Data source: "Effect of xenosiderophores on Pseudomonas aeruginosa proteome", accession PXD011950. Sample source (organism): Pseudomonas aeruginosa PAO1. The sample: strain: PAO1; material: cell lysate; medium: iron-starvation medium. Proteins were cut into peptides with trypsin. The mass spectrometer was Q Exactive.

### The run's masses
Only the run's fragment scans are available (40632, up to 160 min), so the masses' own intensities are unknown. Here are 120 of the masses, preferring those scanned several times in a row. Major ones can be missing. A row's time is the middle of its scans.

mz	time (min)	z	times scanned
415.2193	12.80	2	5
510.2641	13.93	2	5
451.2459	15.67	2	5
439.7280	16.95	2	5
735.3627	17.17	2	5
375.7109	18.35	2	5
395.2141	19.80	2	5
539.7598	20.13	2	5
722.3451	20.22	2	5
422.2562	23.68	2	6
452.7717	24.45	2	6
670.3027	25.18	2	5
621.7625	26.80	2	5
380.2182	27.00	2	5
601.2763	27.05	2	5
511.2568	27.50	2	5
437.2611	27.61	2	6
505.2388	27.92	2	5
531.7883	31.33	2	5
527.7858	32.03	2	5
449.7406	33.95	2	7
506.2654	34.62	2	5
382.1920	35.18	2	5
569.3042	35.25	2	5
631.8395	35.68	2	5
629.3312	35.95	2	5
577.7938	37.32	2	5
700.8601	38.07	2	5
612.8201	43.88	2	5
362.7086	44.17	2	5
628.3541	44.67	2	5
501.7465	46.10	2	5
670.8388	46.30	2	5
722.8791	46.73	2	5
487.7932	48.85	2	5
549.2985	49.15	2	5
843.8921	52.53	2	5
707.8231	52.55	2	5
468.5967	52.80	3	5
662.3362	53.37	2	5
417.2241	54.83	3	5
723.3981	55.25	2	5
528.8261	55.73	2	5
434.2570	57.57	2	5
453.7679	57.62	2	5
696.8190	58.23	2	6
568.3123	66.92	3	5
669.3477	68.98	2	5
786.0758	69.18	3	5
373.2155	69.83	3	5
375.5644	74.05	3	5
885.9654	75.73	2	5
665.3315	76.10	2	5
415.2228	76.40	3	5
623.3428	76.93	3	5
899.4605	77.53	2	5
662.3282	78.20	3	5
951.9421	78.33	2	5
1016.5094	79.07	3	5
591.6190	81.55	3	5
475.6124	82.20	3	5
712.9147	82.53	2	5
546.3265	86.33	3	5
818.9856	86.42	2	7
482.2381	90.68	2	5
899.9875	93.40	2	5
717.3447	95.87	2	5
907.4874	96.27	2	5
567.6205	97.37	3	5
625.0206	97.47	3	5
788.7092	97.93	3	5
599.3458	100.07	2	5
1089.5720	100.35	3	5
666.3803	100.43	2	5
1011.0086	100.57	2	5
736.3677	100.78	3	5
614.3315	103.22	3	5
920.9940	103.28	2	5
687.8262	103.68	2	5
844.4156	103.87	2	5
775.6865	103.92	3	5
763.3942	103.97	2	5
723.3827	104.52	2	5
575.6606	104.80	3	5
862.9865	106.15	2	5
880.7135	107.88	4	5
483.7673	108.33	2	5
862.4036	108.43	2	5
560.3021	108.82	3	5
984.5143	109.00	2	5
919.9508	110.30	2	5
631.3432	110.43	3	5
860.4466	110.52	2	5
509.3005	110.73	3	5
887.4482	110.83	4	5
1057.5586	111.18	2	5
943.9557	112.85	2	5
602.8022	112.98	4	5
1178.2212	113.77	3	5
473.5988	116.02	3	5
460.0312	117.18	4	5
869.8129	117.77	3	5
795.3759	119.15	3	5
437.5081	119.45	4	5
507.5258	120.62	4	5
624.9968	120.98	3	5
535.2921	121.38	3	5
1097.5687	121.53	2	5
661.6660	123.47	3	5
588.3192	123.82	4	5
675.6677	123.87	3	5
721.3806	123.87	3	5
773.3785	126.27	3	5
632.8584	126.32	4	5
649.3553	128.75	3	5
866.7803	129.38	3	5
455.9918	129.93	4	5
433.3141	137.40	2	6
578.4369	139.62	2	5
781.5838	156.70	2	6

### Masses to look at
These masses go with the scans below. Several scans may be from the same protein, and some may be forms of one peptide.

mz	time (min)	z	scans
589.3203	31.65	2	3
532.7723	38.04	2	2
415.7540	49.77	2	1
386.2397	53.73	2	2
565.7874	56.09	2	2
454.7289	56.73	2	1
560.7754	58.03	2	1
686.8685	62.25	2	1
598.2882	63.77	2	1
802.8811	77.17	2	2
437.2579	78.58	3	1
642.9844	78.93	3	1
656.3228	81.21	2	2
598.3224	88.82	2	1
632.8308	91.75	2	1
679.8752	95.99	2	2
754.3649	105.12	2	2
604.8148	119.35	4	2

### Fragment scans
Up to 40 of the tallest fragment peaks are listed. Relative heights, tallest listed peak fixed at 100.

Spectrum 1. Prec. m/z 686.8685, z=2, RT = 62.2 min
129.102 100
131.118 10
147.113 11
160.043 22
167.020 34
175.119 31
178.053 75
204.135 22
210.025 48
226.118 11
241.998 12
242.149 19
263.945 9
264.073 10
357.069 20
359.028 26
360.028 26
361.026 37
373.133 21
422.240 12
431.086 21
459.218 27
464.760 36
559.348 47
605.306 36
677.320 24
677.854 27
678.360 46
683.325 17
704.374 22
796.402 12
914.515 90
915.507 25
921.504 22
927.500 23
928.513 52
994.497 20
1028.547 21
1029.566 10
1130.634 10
What it could be: {"SEKNPIVGLC(cam)QK": "90%"}
Source protein: Probable GTP-binding protein EngB (engB, Q9HT81)
Explained peaks: 147.113 [y1] | 605.306 [y5] | 704.374 [y6] | 914.515 [y8] | 1028.547 [y9] | 459.218 [b4] | 129.102 [y1-H2O] | 921.504 [b9-NH3] | 677.854 [parent-H2O^2] | 678.360 [parent-NH3^2]

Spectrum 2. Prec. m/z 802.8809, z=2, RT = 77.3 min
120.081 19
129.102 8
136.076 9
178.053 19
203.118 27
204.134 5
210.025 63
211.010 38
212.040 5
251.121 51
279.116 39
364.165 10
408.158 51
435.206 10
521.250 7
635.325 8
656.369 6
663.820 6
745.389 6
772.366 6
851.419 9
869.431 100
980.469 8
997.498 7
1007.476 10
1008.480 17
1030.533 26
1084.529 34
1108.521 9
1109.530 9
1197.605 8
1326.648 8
What it could be: {"FMELSQPHSIAC(cam)GK": "99%"}
Source protein: O-mycaminosyltylonolide 6-deoxyallosyltransferase (tylN, A0A2R4KR57)
Explained peaks: 204.134 [y2] | 364.165 [y3] | 435.206 [y4] | 635.325 [y6] | 772.366 [y7] | 869.431 [y8] | 997.498 [y9] | 1084.529 [y10] | 1197.605 [y11] | 1326.648 [y12] | 663.820 [y12^2] | 279.116 [b2] | 408.158 [b3] | 521.250 [b4] | 129.102 [y1-H2O] | 851.419 [y8-H2O] | 980.469 [y9-NH3] | 251.121 [a2] | 120.081 [immonium F]

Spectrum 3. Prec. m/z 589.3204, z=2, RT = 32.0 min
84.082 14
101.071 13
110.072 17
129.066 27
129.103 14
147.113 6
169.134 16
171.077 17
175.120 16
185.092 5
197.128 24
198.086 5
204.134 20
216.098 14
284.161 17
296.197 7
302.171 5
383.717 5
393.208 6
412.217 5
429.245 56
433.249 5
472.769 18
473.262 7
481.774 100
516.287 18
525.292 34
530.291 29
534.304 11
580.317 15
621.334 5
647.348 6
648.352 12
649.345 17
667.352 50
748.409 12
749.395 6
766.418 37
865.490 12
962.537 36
What it could be: {"GASPVVHTPQGK": "99%"}
Source protein: FAD dependent oxidoreductase domain-containing protein (PA2776, Q9I067)
Explained peaks: 147.113 [y1] | 204.134 [y2] | 429.245 [y4] | 530.291 [y5] | 667.352 [y6] | 766.418 [y7] | 383.717 [y7^2] | 865.490 [y8] | 433.249 [y8^2] | 962.537 [y9] | 481.774 [y9^2] | 525.292 [y10^2] | 129.066 [b2] | 216.098 [b3] | 412.217 [b5] | 648.352 [b7] | 749.395 [b8] | 129.103 [y1-H2O] | 649.345 [y6-H2O] | 748.409 [y7-H2O] | 472.769 [y9-H2O^2] | 473.262 [y9-NH3^2] | 516.287 [y10-H2O^2] | 198.086 [b3-H2O] | 101.071 [a2] | 580.317 [parent-H2O^2] | 169.134 [internal-PV-CO] | 185.092 [internal-SP] | 197.128 [internal-PV] | 284.161 [internal-SPV] | 296.197 [internal-PVV] | 534.304 [internal-PVVHT] | 84.082 [immonium K-NH3] | 110.072 [immonium H]

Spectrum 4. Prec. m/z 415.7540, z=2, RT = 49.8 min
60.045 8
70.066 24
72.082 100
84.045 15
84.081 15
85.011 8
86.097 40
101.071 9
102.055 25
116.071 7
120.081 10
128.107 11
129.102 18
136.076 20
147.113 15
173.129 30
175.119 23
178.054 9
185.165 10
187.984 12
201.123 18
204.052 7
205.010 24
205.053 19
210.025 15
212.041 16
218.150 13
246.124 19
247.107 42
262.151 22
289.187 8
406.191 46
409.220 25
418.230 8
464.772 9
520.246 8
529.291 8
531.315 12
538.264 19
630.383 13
What it could be: {"VTVLEAAK": "99%"}
Source protein: FAD dependent oxidoreductase domain-containing protein (PA2776, Q9I067)
Explained peaks: 147.113 [y1] | 218.150 [y2] | 289.187 [y3] | 418.230 [y4] | 531.315 [y5] | 630.383 [y6] | 201.123 [b2] | 129.102 [y1-H2O] | 173.129 [a2] | 72.082 [immonium V] | 84.045 [immonium E-H2O] | 84.081 [immonium K-NH3] | 86.097 [immonium L/I] | 102.055 [immonium E]

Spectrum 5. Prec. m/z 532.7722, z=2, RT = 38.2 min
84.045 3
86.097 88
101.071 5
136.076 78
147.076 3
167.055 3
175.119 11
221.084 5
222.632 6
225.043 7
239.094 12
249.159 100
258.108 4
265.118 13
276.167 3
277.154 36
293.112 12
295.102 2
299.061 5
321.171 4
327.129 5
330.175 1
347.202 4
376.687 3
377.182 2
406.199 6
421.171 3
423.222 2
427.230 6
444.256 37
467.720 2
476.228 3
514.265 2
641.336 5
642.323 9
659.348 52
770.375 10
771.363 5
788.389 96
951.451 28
What it could be: {"IYEQSPATR": "99%"}
Source protein: FAD dependent oxidoreductase domain-containing protein (PA2776, Q9I067)
Explained peaks: 175.119 [y1] | 276.167 [y2] | 347.202 [y3] | 444.256 [y4] | 222.632 [y4^2] | 659.348 [y6] | 330.175 [y6^2] | 788.389 [y7] | 951.451 [y8] | 476.228 [y8^2] | 277.154 [b2] | 406.199 [b3] | 427.230 [y4-NH3] | 514.265 [y5-NH3] | 641.336 [y6-H2O] | 642.323 [y6-NH3] | 321.171 [y6-H2O^2] | 770.375 [y7-H2O] | 467.720 [y8-NH3^2] | 771.363 [b7-H2O] | 249.159 [a2] | 258.108 [internal-EQ] | 265.118 [internal-YE-CO] | 293.112 [internal-YE] | 421.171 [internal-YEQ] | 84.045 [immonium E-H2O] | 86.097 [immonium L/I] | 101.071 [immonium Q] | 136.076 [immonium Y]

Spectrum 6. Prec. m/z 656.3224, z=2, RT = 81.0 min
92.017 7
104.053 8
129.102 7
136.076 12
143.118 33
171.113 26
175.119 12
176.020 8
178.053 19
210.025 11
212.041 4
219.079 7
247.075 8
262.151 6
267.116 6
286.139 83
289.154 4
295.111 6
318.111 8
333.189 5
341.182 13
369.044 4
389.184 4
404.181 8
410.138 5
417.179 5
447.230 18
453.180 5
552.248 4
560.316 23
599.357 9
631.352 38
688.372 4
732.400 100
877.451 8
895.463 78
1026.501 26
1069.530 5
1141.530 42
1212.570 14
What it could be: {"VADMYTALNASR": "99%"}
Source protein: Isovaleryl-CoA dehydrogenase, mitochondrial (liuA, Q9I296)
Explained peaks: 175.119 [y1] | 262.151 [y2] | 333.189 [y3] | 447.230 [y4] | 560.316 [y5] | 631.352 [y6] | 732.400 [y7] | 895.463 [y8] | 1026.501 [y9] | 1141.530 [y10] | 1212.570 [y11] | 171.113 [b2] | 286.139 [b3] | 417.179 [b4] | 877.451 [y8-H2O] | 143.118 [a2] | 389.184 [a4] | 219.079 [internal-DM-CO] | 247.075 [internal-DM] | 267.116 [internal-MY-CO] | 295.111 [internal-MY] | 318.111 [internal-ADM] | 410.138 [internal-DMY] | 104.053 [immonium M] | 136.076 [immonium Y]

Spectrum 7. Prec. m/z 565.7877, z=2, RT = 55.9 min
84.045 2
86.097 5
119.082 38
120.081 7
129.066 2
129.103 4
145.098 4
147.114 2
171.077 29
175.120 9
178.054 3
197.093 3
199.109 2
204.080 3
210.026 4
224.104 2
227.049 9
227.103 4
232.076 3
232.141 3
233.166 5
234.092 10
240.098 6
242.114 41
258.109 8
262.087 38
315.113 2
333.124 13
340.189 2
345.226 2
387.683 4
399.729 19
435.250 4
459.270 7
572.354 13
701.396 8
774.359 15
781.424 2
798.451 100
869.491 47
What it could be: {"TC(cam)APEINAVR": "99%"}
Source protein: O-mycaminosyltylonolide 6-deoxyallosyltransferase (tylN, A0A2R4KR57)
Explained peaks: 175.120 [y1] | 345.226 [y3] | 459.270 [y4] | 572.354 [y5] | 701.396 [y6] | 798.451 [y7] | 399.729 [y7^2] | 869.491 [y8] | 435.250 [y8^2] | 262.087 [b2] | 333.124 [b3] | 781.424 [y7-NH3] | 315.113 [b3-H2O] | 234.092 [a2] | 199.109 [internal-PE-CO] | 204.080 [internal-C(cam)A-CO] | 227.103 [internal-PE] | 232.076 [internal-C(cam)A] | 340.189 [internal-PEI] | 84.045 [immonium E-H2O] | 86.097 [immonium L/I]

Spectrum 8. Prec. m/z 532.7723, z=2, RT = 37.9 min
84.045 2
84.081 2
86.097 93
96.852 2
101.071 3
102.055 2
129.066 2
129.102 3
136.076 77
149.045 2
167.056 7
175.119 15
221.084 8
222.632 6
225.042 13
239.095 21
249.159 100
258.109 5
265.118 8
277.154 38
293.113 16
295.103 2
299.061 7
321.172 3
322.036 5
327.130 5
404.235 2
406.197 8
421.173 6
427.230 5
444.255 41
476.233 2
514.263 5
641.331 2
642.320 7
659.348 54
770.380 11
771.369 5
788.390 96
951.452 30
Same precursor as scan 5 and at about the same time. Recurring here: that scan's b3, y1, y4, y4^2, y6, y7, y8 and y8^2.
What it could be: {"IYEQSPATR": "99%"}
Source protein: FAD dependent oxidoreductase domain-containing protein (PA2776, Q9I067)
Explained peaks: 175.119 [y1] | 444.255 [y4] | 222.632 [y4^2] | 659.348 [y6] | 788.390 [y7] | 951.452 [y8] | 476.233 [y8^2] | 277.154 [b2] | 406.197 [b3] | 427.230 [y4-NH3] | 514.263 [y5-NH3] | 641.331 [y6-H2O] | 642.320 [y6-NH3] | 321.172 [y6-H2O^2] | 770.380 [y7-H2O] | 771.369 [b7-H2O] | 249.159 [a2] | 258.109 [internal-EQ] | 265.118 [internal-YE-CO] | 293.113 [internal-YE] | 421.173 [internal-YEQ] | 84.045 [immonium E-H2O] | 86.097 [immonium L/I] | 101.071 [immonium Q] | 102.055 [immonium E] | 136.076 [immonium Y]

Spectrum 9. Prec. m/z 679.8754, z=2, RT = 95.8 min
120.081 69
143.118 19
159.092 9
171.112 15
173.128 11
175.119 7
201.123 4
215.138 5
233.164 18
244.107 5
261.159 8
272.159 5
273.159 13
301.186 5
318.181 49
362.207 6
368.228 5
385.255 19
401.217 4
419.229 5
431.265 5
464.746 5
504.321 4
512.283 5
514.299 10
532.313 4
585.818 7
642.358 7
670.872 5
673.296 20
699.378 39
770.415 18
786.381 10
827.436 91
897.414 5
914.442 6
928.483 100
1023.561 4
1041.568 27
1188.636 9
What it could be: {"GIFLTGAGQEPLR": "50%", "GLFLTGAGQEPLR": "50%"}
The I/L forms fit the peaks equally well.
Source protein: O-mycaminosyltylonolide 6-deoxyallosyltransferase (tylN, A0A2R4KR57)
Explained peaks for the first candidate: 175.119 [y1] | 385.255 [y3] | 514.299 [y4] | 642.358 [y5] | 699.378 [y6] | 770.415 [y7] | 827.436 [y8] | 928.483 [y9] | 464.746 [y9^2] | 1041.568 [y10] | 1188.636 [y11] | 171.112 [b2] | 318.181 [b3] | 431.265 [b4] | 532.313 [b5] | 368.228 [y3-NH3] | 1023.561 [y10-H2O] | 512.283 [y10-H2O^2] | 585.818 [y11-H2O^2] | 143.118 [a2] | 504.321 [a5] | 670.872 [parent-H2O^2] | 215.138 [internal-LT] | 233.164 [internal-IF-CO] | 261.159 [internal-IF] | 272.159 [internal-LTG] | 362.207 [internal-FLT] | 419.229 [internal-FLTG] | 120.081 [immonium F]

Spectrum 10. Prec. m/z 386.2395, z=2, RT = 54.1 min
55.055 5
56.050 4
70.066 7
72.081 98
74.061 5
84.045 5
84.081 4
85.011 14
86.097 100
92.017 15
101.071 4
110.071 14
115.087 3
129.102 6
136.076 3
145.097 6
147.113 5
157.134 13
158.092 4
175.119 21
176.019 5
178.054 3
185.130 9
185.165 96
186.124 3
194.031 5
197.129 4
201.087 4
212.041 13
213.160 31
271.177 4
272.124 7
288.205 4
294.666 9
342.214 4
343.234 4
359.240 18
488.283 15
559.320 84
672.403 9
What it could be: {"VLAEALR": "99%"}
Source protein: FAD dependent oxidoreductase domain-containing protein (PA2776, Q9I067)
Explained peaks: 175.119 [y1] | 288.205 [y2] | 359.240 [y3] | 488.283 [y4] | 559.320 [y5] | 672.403 [y6] | 213.160 [b2] | 158.092 [y1-NH3] | 271.177 [y2-NH3] | 342.214 [y3-NH3] | 185.165 [a2] | 157.134 [internal-LA-CO] | 185.130 [internal-LA] | 201.087 [internal-AE] | 272.124 [internal-AEA] | 72.081 [immonium V] | 84.045 [immonium E-H2O] | 86.097 [immonium L/I]

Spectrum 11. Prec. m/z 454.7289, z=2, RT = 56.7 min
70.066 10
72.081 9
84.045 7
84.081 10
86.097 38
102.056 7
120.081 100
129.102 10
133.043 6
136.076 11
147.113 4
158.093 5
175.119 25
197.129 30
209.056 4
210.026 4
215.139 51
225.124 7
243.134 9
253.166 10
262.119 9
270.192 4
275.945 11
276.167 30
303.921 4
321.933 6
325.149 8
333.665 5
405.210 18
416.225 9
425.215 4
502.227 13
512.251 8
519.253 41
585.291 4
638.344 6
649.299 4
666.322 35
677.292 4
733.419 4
What it could be: {"ELFNETR": "99%"}
Source protein: Isovaleryl-CoA dehydrogenase, mitochondrial (liuA, Q9I296)
Explained peaks: 175.119 [y1] | 276.167 [y2] | 405.210 [y3] | 519.253 [y4] | 666.322 [y5] | 333.665 [y5^2] | 243.134 [b2] | 158.093 [y1-NH3] | 502.227 [y4-NH3] | 649.299 [y5-NH3] | 325.149 [y5-NH3^2] | 225.124 [b2-H2O] | 102.056 [a1] | 215.139 [a2] | 262.119 [internal-FN] | 84.045 [immonium E-H2O] | 86.097 [immonium L/I] | 120.081 [immonium F]

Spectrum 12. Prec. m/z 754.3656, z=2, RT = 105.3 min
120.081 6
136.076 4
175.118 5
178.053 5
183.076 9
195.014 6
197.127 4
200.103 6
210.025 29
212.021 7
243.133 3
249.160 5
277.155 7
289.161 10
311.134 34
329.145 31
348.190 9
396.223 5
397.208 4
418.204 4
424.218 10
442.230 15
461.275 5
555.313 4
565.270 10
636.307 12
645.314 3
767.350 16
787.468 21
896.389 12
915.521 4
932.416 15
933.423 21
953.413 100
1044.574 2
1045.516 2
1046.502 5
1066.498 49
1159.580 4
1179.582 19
What it could be: {"EAQLLGEMAFEGGR": "99%"}
Source protein: FAD dependent oxidoreductase domain-containing protein (PA2776, Q9I067)
Explained peaks: 175.118 [y1] | 289.161 [y3] | 418.204 [y4] | 565.270 [y5] | 636.307 [y6] | 767.350 [y7] | 896.389 [y8] | 953.413 [y9] | 1066.498 [y10] | 1179.582 [y11] | 329.145 [b3] | 442.230 [b4] | 555.313 [b5] | 645.314 [y12-H2O^2] | 183.076 [b2-H2O] | 311.134 [b3-H2O] | 424.218 [b4-H2O] | 200.103 [internal-AQ] | 120.081 [immonium F]

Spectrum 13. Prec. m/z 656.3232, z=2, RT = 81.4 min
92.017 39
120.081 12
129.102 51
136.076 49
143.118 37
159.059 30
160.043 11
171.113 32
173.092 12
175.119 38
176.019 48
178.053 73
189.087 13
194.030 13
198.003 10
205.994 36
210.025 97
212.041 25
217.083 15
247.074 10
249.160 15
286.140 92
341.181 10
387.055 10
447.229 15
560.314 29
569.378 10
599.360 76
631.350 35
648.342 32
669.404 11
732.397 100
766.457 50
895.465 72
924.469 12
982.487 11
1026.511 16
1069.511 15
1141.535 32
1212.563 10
Same precursor as scan 6 and at about the same time. The peaks in common include that scan's y4, y5, y6, y7, y8, y9, y10 and y11.
What it could be: {"VADMYTALNASR": "99%"}
Source protein: Isovaleryl-CoA dehydrogenase, mitochondrial (liuA, Q9I296)
Explained peaks: 175.119 [y1] | 447.229 [y4] | 560.314 [y5] | 631.350 [y6] | 732.397 [y7] | 895.465 [y8] | 1026.511 [y9] | 1141.535 [y10] | 1212.563 [y11] | 171.113 [b2] | 286.140 [b3] | 143.118 [a2] | 173.092 [internal-TA] | 247.074 [internal-DM] | 136.076 [immonium Y]

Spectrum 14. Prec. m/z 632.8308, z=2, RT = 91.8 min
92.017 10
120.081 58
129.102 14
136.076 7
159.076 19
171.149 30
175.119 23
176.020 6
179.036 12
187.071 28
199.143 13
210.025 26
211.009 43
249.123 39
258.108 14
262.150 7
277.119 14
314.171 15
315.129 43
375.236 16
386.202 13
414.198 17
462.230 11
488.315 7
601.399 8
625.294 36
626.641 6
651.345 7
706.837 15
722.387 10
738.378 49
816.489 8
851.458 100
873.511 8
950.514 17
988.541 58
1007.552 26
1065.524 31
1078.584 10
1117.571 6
What it could be: {"DAAGVILYSAER": "99%"}
Source protein: Isovaleryl-CoA dehydrogenase, mitochondrial (liuA, Q9I296)
Explained peaks: 175.119 [y1] | 462.230 [y4] | 625.294 [y5] | 738.378 [y6] | 851.458 [y7] | 1007.552 [y9] | 1078.584 [y10] | 187.071 [b2] | 258.108 [b3] | 315.129 [b4] | 414.198 [b5] | 159.076 [a2] | 386.202 [a5] | 136.076 [immonium Y]
Further peaks fit a co-eluting peptide: VVDVEAYALER [z=2] - 199.143 [b2] | 314.171 [b3] | 651.345 [y5] | 722.387 [y6] | 1065.524 [y9]

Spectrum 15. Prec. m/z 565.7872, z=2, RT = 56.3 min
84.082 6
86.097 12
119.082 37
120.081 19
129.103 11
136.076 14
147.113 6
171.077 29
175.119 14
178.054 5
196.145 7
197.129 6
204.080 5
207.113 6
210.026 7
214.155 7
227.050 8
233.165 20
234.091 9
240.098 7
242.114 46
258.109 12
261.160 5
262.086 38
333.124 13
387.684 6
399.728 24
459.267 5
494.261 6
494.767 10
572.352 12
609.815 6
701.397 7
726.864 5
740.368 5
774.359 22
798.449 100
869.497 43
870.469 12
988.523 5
The same precursor as scan 7 and at about the same time. The peaks in common include scan 7's b2, b3, y1, y4, y5, y6, y7 and y7^2.
What it could be: {"TC(cam)APEINAVR": "99%"}
Source protein: O-mycaminosyltylonolide 6-deoxyallosyltransferase (tylN, A0A2R4KR57)
Explained peaks: 175.119 [y1] | 459.267 [y4] | 572.352 [y5] | 701.397 [y6] | 798.449 [y7] | 399.728 [y7^2] | 262.086 [b2] | 333.124 [b3] | 234.091 [a2] | 86.097 [immonium L/I]

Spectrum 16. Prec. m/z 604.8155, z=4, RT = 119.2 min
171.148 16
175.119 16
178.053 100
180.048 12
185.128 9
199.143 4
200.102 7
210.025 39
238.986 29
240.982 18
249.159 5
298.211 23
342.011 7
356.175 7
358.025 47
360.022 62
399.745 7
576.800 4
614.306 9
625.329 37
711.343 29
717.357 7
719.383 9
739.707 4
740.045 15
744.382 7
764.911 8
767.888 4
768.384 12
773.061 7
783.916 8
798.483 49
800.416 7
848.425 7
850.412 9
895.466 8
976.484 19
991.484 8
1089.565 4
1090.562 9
What it could be: {"DAVEQHGIAFVPLSDELTYRR": "60%", "VVQEDRFTTIHIQELTC(cam)VAR isolated at M+1": "5%", "something else": "35%"}
More than one sequence is compatible with the scan.
Source protein: O-mycaminosyltylonolide 6-deoxyallosyltransferase (tylN, A0A2R4KR57), if the peptide is right
Explained peaks for the first candidate: 175.119 [y1] | 576.800 [y9^2] | 625.329 [y10^2] | 783.916 [y13^2] | 850.412 [b8]

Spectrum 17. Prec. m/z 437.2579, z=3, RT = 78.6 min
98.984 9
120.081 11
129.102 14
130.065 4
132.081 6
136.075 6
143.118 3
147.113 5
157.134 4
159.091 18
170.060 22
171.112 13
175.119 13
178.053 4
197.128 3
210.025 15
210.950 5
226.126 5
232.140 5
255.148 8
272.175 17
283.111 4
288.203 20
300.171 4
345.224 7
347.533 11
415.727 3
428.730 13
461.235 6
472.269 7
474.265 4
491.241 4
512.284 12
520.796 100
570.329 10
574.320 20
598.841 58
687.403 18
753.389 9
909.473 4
What it could be: {"LGVPLREQELR": "99%"}
Source protein: O-mycaminosyltylonolide 6-deoxyallosyltransferase (tylN, A0A2R4KR57)
Explained peaks: 175.119 [y1] | 288.203 [y2] | 415.727 [y6^2] | 472.269 [y7^2] | 520.796 [y8^2] | 347.533 [y8^3] | 570.329 [y9^2] | 598.841 [y10^2] | 171.112 [b2] | 512.284 [y8-NH3^2] | 143.118 [a2] | 197.128 [internal-VP] | 753.389 [internal-PLREQE]

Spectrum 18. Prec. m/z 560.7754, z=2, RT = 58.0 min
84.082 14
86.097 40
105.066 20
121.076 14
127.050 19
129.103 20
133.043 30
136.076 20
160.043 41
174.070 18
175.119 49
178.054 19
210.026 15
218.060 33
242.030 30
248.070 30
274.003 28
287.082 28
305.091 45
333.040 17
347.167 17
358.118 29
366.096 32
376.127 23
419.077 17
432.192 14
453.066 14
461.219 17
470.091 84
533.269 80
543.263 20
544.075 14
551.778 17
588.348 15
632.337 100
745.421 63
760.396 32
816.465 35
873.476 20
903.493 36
What it could be: {"C(cam)GSALVSVGDR": "99%"}
Source protein: DUF2845 domain-containing protein (PA4736, Q9HV63)
Explained peaks: 175.119 [y1] | 347.167 [y3] | 533.269 [y5] | 632.337 [y6] | 745.421 [y7] | 816.465 [y8] | 903.493 [y9] | 218.060 [b2] | 305.091 [b3] | 376.127 [b4] | 287.082 [b3-H2O] | 358.118 [b4-H2O] | 133.043 [a1] | 86.097 [immonium L/I]

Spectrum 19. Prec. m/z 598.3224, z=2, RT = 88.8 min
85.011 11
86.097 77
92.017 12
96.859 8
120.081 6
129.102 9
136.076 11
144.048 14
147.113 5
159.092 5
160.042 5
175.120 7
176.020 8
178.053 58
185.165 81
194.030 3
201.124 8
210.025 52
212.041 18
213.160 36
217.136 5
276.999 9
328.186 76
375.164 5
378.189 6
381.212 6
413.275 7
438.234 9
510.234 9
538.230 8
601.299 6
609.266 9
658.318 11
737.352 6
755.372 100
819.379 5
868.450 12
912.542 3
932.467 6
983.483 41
What it could be: {"LVDLPGYGYAK": "99%"}
Source protein: Probable GTP-binding protein EngB (engB, Q9HT81)
Explained peaks: 147.113 [y1] | 381.212 [y3] | 438.234 [y4] | 601.299 [y5] | 658.318 [y6] | 755.372 [y7] | 378.189 [y7^2] | 868.450 [y8] | 983.483 [y9] | 213.160 [b2] | 328.186 [b3] | 129.102 [y1-H2O] | 201.124 [y2-NH3] | 185.165 [a2] | 375.164 [internal-PGYG] | 538.230 [internal-PGYGY] | 609.266 [internal-PGYGYA] | 86.097 [immonium L/I] | 136.076 [immonium Y]

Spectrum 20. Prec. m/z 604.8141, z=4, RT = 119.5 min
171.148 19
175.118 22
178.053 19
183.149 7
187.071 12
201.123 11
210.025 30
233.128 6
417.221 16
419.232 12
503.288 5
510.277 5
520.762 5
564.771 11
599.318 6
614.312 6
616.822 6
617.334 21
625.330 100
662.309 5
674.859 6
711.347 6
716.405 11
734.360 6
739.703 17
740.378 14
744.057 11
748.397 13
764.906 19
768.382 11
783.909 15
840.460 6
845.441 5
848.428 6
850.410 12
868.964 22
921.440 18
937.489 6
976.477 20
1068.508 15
What it could be: {"DAVEQHGIAFVPLSDELTYRR": "99%"}
Source protein: O-mycaminosyltylonolide 6-deoxyallosyltransferase (tylN, A0A2R4KR57)
Explained peaks: 175.118 [y1] | 419.232 [y6^2] | 625.330 [y10^2] | 417.221 [y10^3] | 674.859 [y11^2] | 748.397 [y12^2] | 783.909 [y13^2] | 840.460 [y14^2] | 868.964 [y15^2] | 937.489 [y16^2] | 744.057 [y19^3] | 187.071 [b2] | 850.410 [b8] | 921.440 [b9] | 1068.508 [b10] | 616.822 [y10-NH3^2] | 201.123 [internal-LS]

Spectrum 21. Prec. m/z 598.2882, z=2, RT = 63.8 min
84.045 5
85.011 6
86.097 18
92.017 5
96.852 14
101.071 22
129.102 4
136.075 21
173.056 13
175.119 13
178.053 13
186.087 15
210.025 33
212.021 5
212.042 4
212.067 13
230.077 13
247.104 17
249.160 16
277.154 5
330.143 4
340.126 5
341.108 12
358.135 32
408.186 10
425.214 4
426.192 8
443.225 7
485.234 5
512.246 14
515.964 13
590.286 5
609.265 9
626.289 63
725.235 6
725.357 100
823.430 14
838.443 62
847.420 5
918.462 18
What it could be: {"N(deam)GGQIVNSYSR": "98%"}
Source protein: FAD dependent oxidoreductase domain-containing protein (PA2776, Q9I067)
Explained peaks: 175.119 [y1] | 425.214 [y3] | 512.246 [y4] | 626.289 [y5] | 725.357 [y6] | 838.443 [y7] | 173.056 [b2] | 230.077 [b3] | 358.135 [b4] | 408.186 [y3-NH3] | 609.265 [y5-NH3] | 212.067 [b3-H2O] | 340.126 [b4-H2O] | 341.108 [b4-NH3] | 330.143 [a4] | 186.087 [internal-GQ] | 84.045 [immonium Q-NH3] | 86.097 [immonium L/I] | 101.071 [immonium Q] | 136.075 [immonium Y]

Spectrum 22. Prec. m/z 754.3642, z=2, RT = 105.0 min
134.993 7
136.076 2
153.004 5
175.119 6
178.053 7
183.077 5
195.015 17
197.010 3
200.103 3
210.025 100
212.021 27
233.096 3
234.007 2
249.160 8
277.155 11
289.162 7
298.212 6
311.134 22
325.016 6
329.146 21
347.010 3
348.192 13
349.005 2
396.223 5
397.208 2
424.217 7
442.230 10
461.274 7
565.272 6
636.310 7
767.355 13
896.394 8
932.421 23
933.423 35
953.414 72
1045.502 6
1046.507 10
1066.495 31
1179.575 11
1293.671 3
Same precursor as scan 12 and at about the same time. Recurring here: that scan's y3, y5, y6, y7, y8, y9, y10 and y11.
What it could be: {"EAQLLGEMAFEGGR": "99%"}
Source protein: FAD dependent oxidoreductase domain-containing protein (PA2776, Q9I067)
Explained peaks: 175.119 [y1] | 289.162 [y3] | 565.272 [y5] | 636.310 [y6] | 767.355 [y7] | 896.394 [y8] | 953.414 [y9] | 1066.495 [y10] | 1179.575 [y11] | 329.146 [b3] | 442.230 [b4] | 183.077 [b2-H2O] | 311.134 [b3-H2O] | 424.217 [b4-H2O] | 200.103 [internal-AQ]

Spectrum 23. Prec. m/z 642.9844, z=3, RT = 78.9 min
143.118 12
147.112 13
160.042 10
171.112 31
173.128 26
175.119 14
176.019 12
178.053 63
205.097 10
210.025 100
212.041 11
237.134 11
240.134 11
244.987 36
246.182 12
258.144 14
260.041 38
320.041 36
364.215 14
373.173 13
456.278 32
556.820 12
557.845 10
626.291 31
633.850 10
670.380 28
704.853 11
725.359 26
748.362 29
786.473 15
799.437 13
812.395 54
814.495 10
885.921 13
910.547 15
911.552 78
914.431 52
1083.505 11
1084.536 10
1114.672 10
Compared with scan 21, this peptide measures about 731.37 Da heavier. The peaks in common include that scan's y1, y5 and y6.
What it could be: {"VGFGASGRN(deam)GGQIVNSYSR": "80%", "something else": "20%"}
Source protein: FAD dependent oxidoreductase domain-containing protein (PA2776, Q9I067), if the peptide is right
Explained peaks: 175.119 [y1] | 626.291 [y5] | 725.359 [y6] | 704.853 [y13^2] | 748.362 [y14^2] | 812.395 [y16^2] | 885.921 [y17^2] | 914.431 [y18^2]

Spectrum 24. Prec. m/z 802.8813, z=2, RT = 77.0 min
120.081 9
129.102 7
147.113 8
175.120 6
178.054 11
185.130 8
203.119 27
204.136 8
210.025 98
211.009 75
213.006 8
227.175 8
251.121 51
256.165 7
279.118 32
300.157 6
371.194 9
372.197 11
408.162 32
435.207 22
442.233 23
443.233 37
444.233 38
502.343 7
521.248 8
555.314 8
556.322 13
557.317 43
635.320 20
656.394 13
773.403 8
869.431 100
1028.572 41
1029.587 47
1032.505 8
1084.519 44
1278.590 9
The same precursor as scan 2 and at about the same time. Shared peaks include that scan's b2, b3, b4, y2, y4, y6, y8 and y10.
What it could be: {"FMELSQPHSIAC(cam)GK": "99%"}
Source protein: O-mycaminosyltylonolide 6-deoxyallosyltransferase (tylN, A0A2R4KR57)
Explained peaks: 147.113 [y1] | 204.136 [y2] | 435.207 [y4] | 635.320 [y6] | 869.431 [y8] | 1084.519 [y10] | 279.118 [b2] | 408.162 [b3] | 521.248 [b4] | 129.102 [y1-H2O] | 251.121 [a2] | 120.081 [immonium F]

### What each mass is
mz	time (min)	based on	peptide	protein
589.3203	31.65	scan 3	GASPVVHTPQGK	FAD dependent oxidoreductase domain-containing protein (Q9I067)
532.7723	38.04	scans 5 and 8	IYEQSPATR	FAD dependent oxidoreductase domain-containing protein (Q9I067)
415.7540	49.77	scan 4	VTVLEAAK	FAD dependent oxidoreductase domain-containing protein (Q9I067)
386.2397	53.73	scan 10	VLAEALR	FAD dependent oxidoreductase domain-containing protein (Q9I067)
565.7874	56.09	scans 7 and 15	TC(cam)APEINAVR	tylN
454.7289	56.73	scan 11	ELFNETR	liuA
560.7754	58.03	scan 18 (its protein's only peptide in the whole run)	C(cam)GSALVSVGDR	DUF2845 domain-containing protein (Q9HV63) (rests on one peptide)
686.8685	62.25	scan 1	SEKNPIVGLC(cam)QK	engB
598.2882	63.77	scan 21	N(deam)GGQIVNSYSR	FAD dependent oxidoreductase domain-containing protein (Q9I067)
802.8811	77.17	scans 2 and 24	FMELSQPHSIAC(cam)GK	tylN
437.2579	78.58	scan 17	LGVPLREQELR	tylN
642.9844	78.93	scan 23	VGFGASGRN(deam)GGQIVNSYSR (uncertain)	FAD dependent oxidoreductase domain-containing protein (Q9I067), if the peptide is right
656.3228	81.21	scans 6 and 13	VADMYTALNASR	liuA
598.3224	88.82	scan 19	LVDLPGYGYAK	engB
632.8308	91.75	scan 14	DAAGVILYSAER	liuA
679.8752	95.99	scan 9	GIFLTGAGQEPLR (I or L uncertain)	tylN
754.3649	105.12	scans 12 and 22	EAQLLGEMAFEGGR	FAD dependent oxidoreductase domain-containing protein (Q9I067)
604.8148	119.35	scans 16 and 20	DAVEQHGIAFVPLSDELTYRR	tylN

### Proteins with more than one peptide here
- Scans 1 and 19: 2 peptides of Probable GTP-binding protein EngB (engB, Q9HT81). These scans cover residues 2-13 and 80-90 of its 215 residues.
- Scans 2, 7, 9, 15, 17, 20 and 24: 5 peptides of O-mycaminosyltylonolide 6-deoxyallosyltransferase (tylN, A0A2R4KR57). These scans cover residues 41-61, 171-180, 283-295, 363-373 and 392-405 of its 426 residues. Scan 16 may belong here too.
- Scans 3, 4, 5, 8, 10, 12, 21 and 22: 6 peptides of FAD dependent oxidoreductase domain-containing protein (PA2776, Q9I067). These scans cover residues 55-62, 71-81, 94-107, 203-211, 215-226 and 378-384 of its 427 residues. Scan 23 may belong here too.
- Scans 6, 11, 13 and 14: 3 peptides of Isovaleryl-CoA dehydrogenase, mitochondrial (liuA, Q9I296). These scans cover residues 290-301, 320-331 and 381-387 of its 387 residues.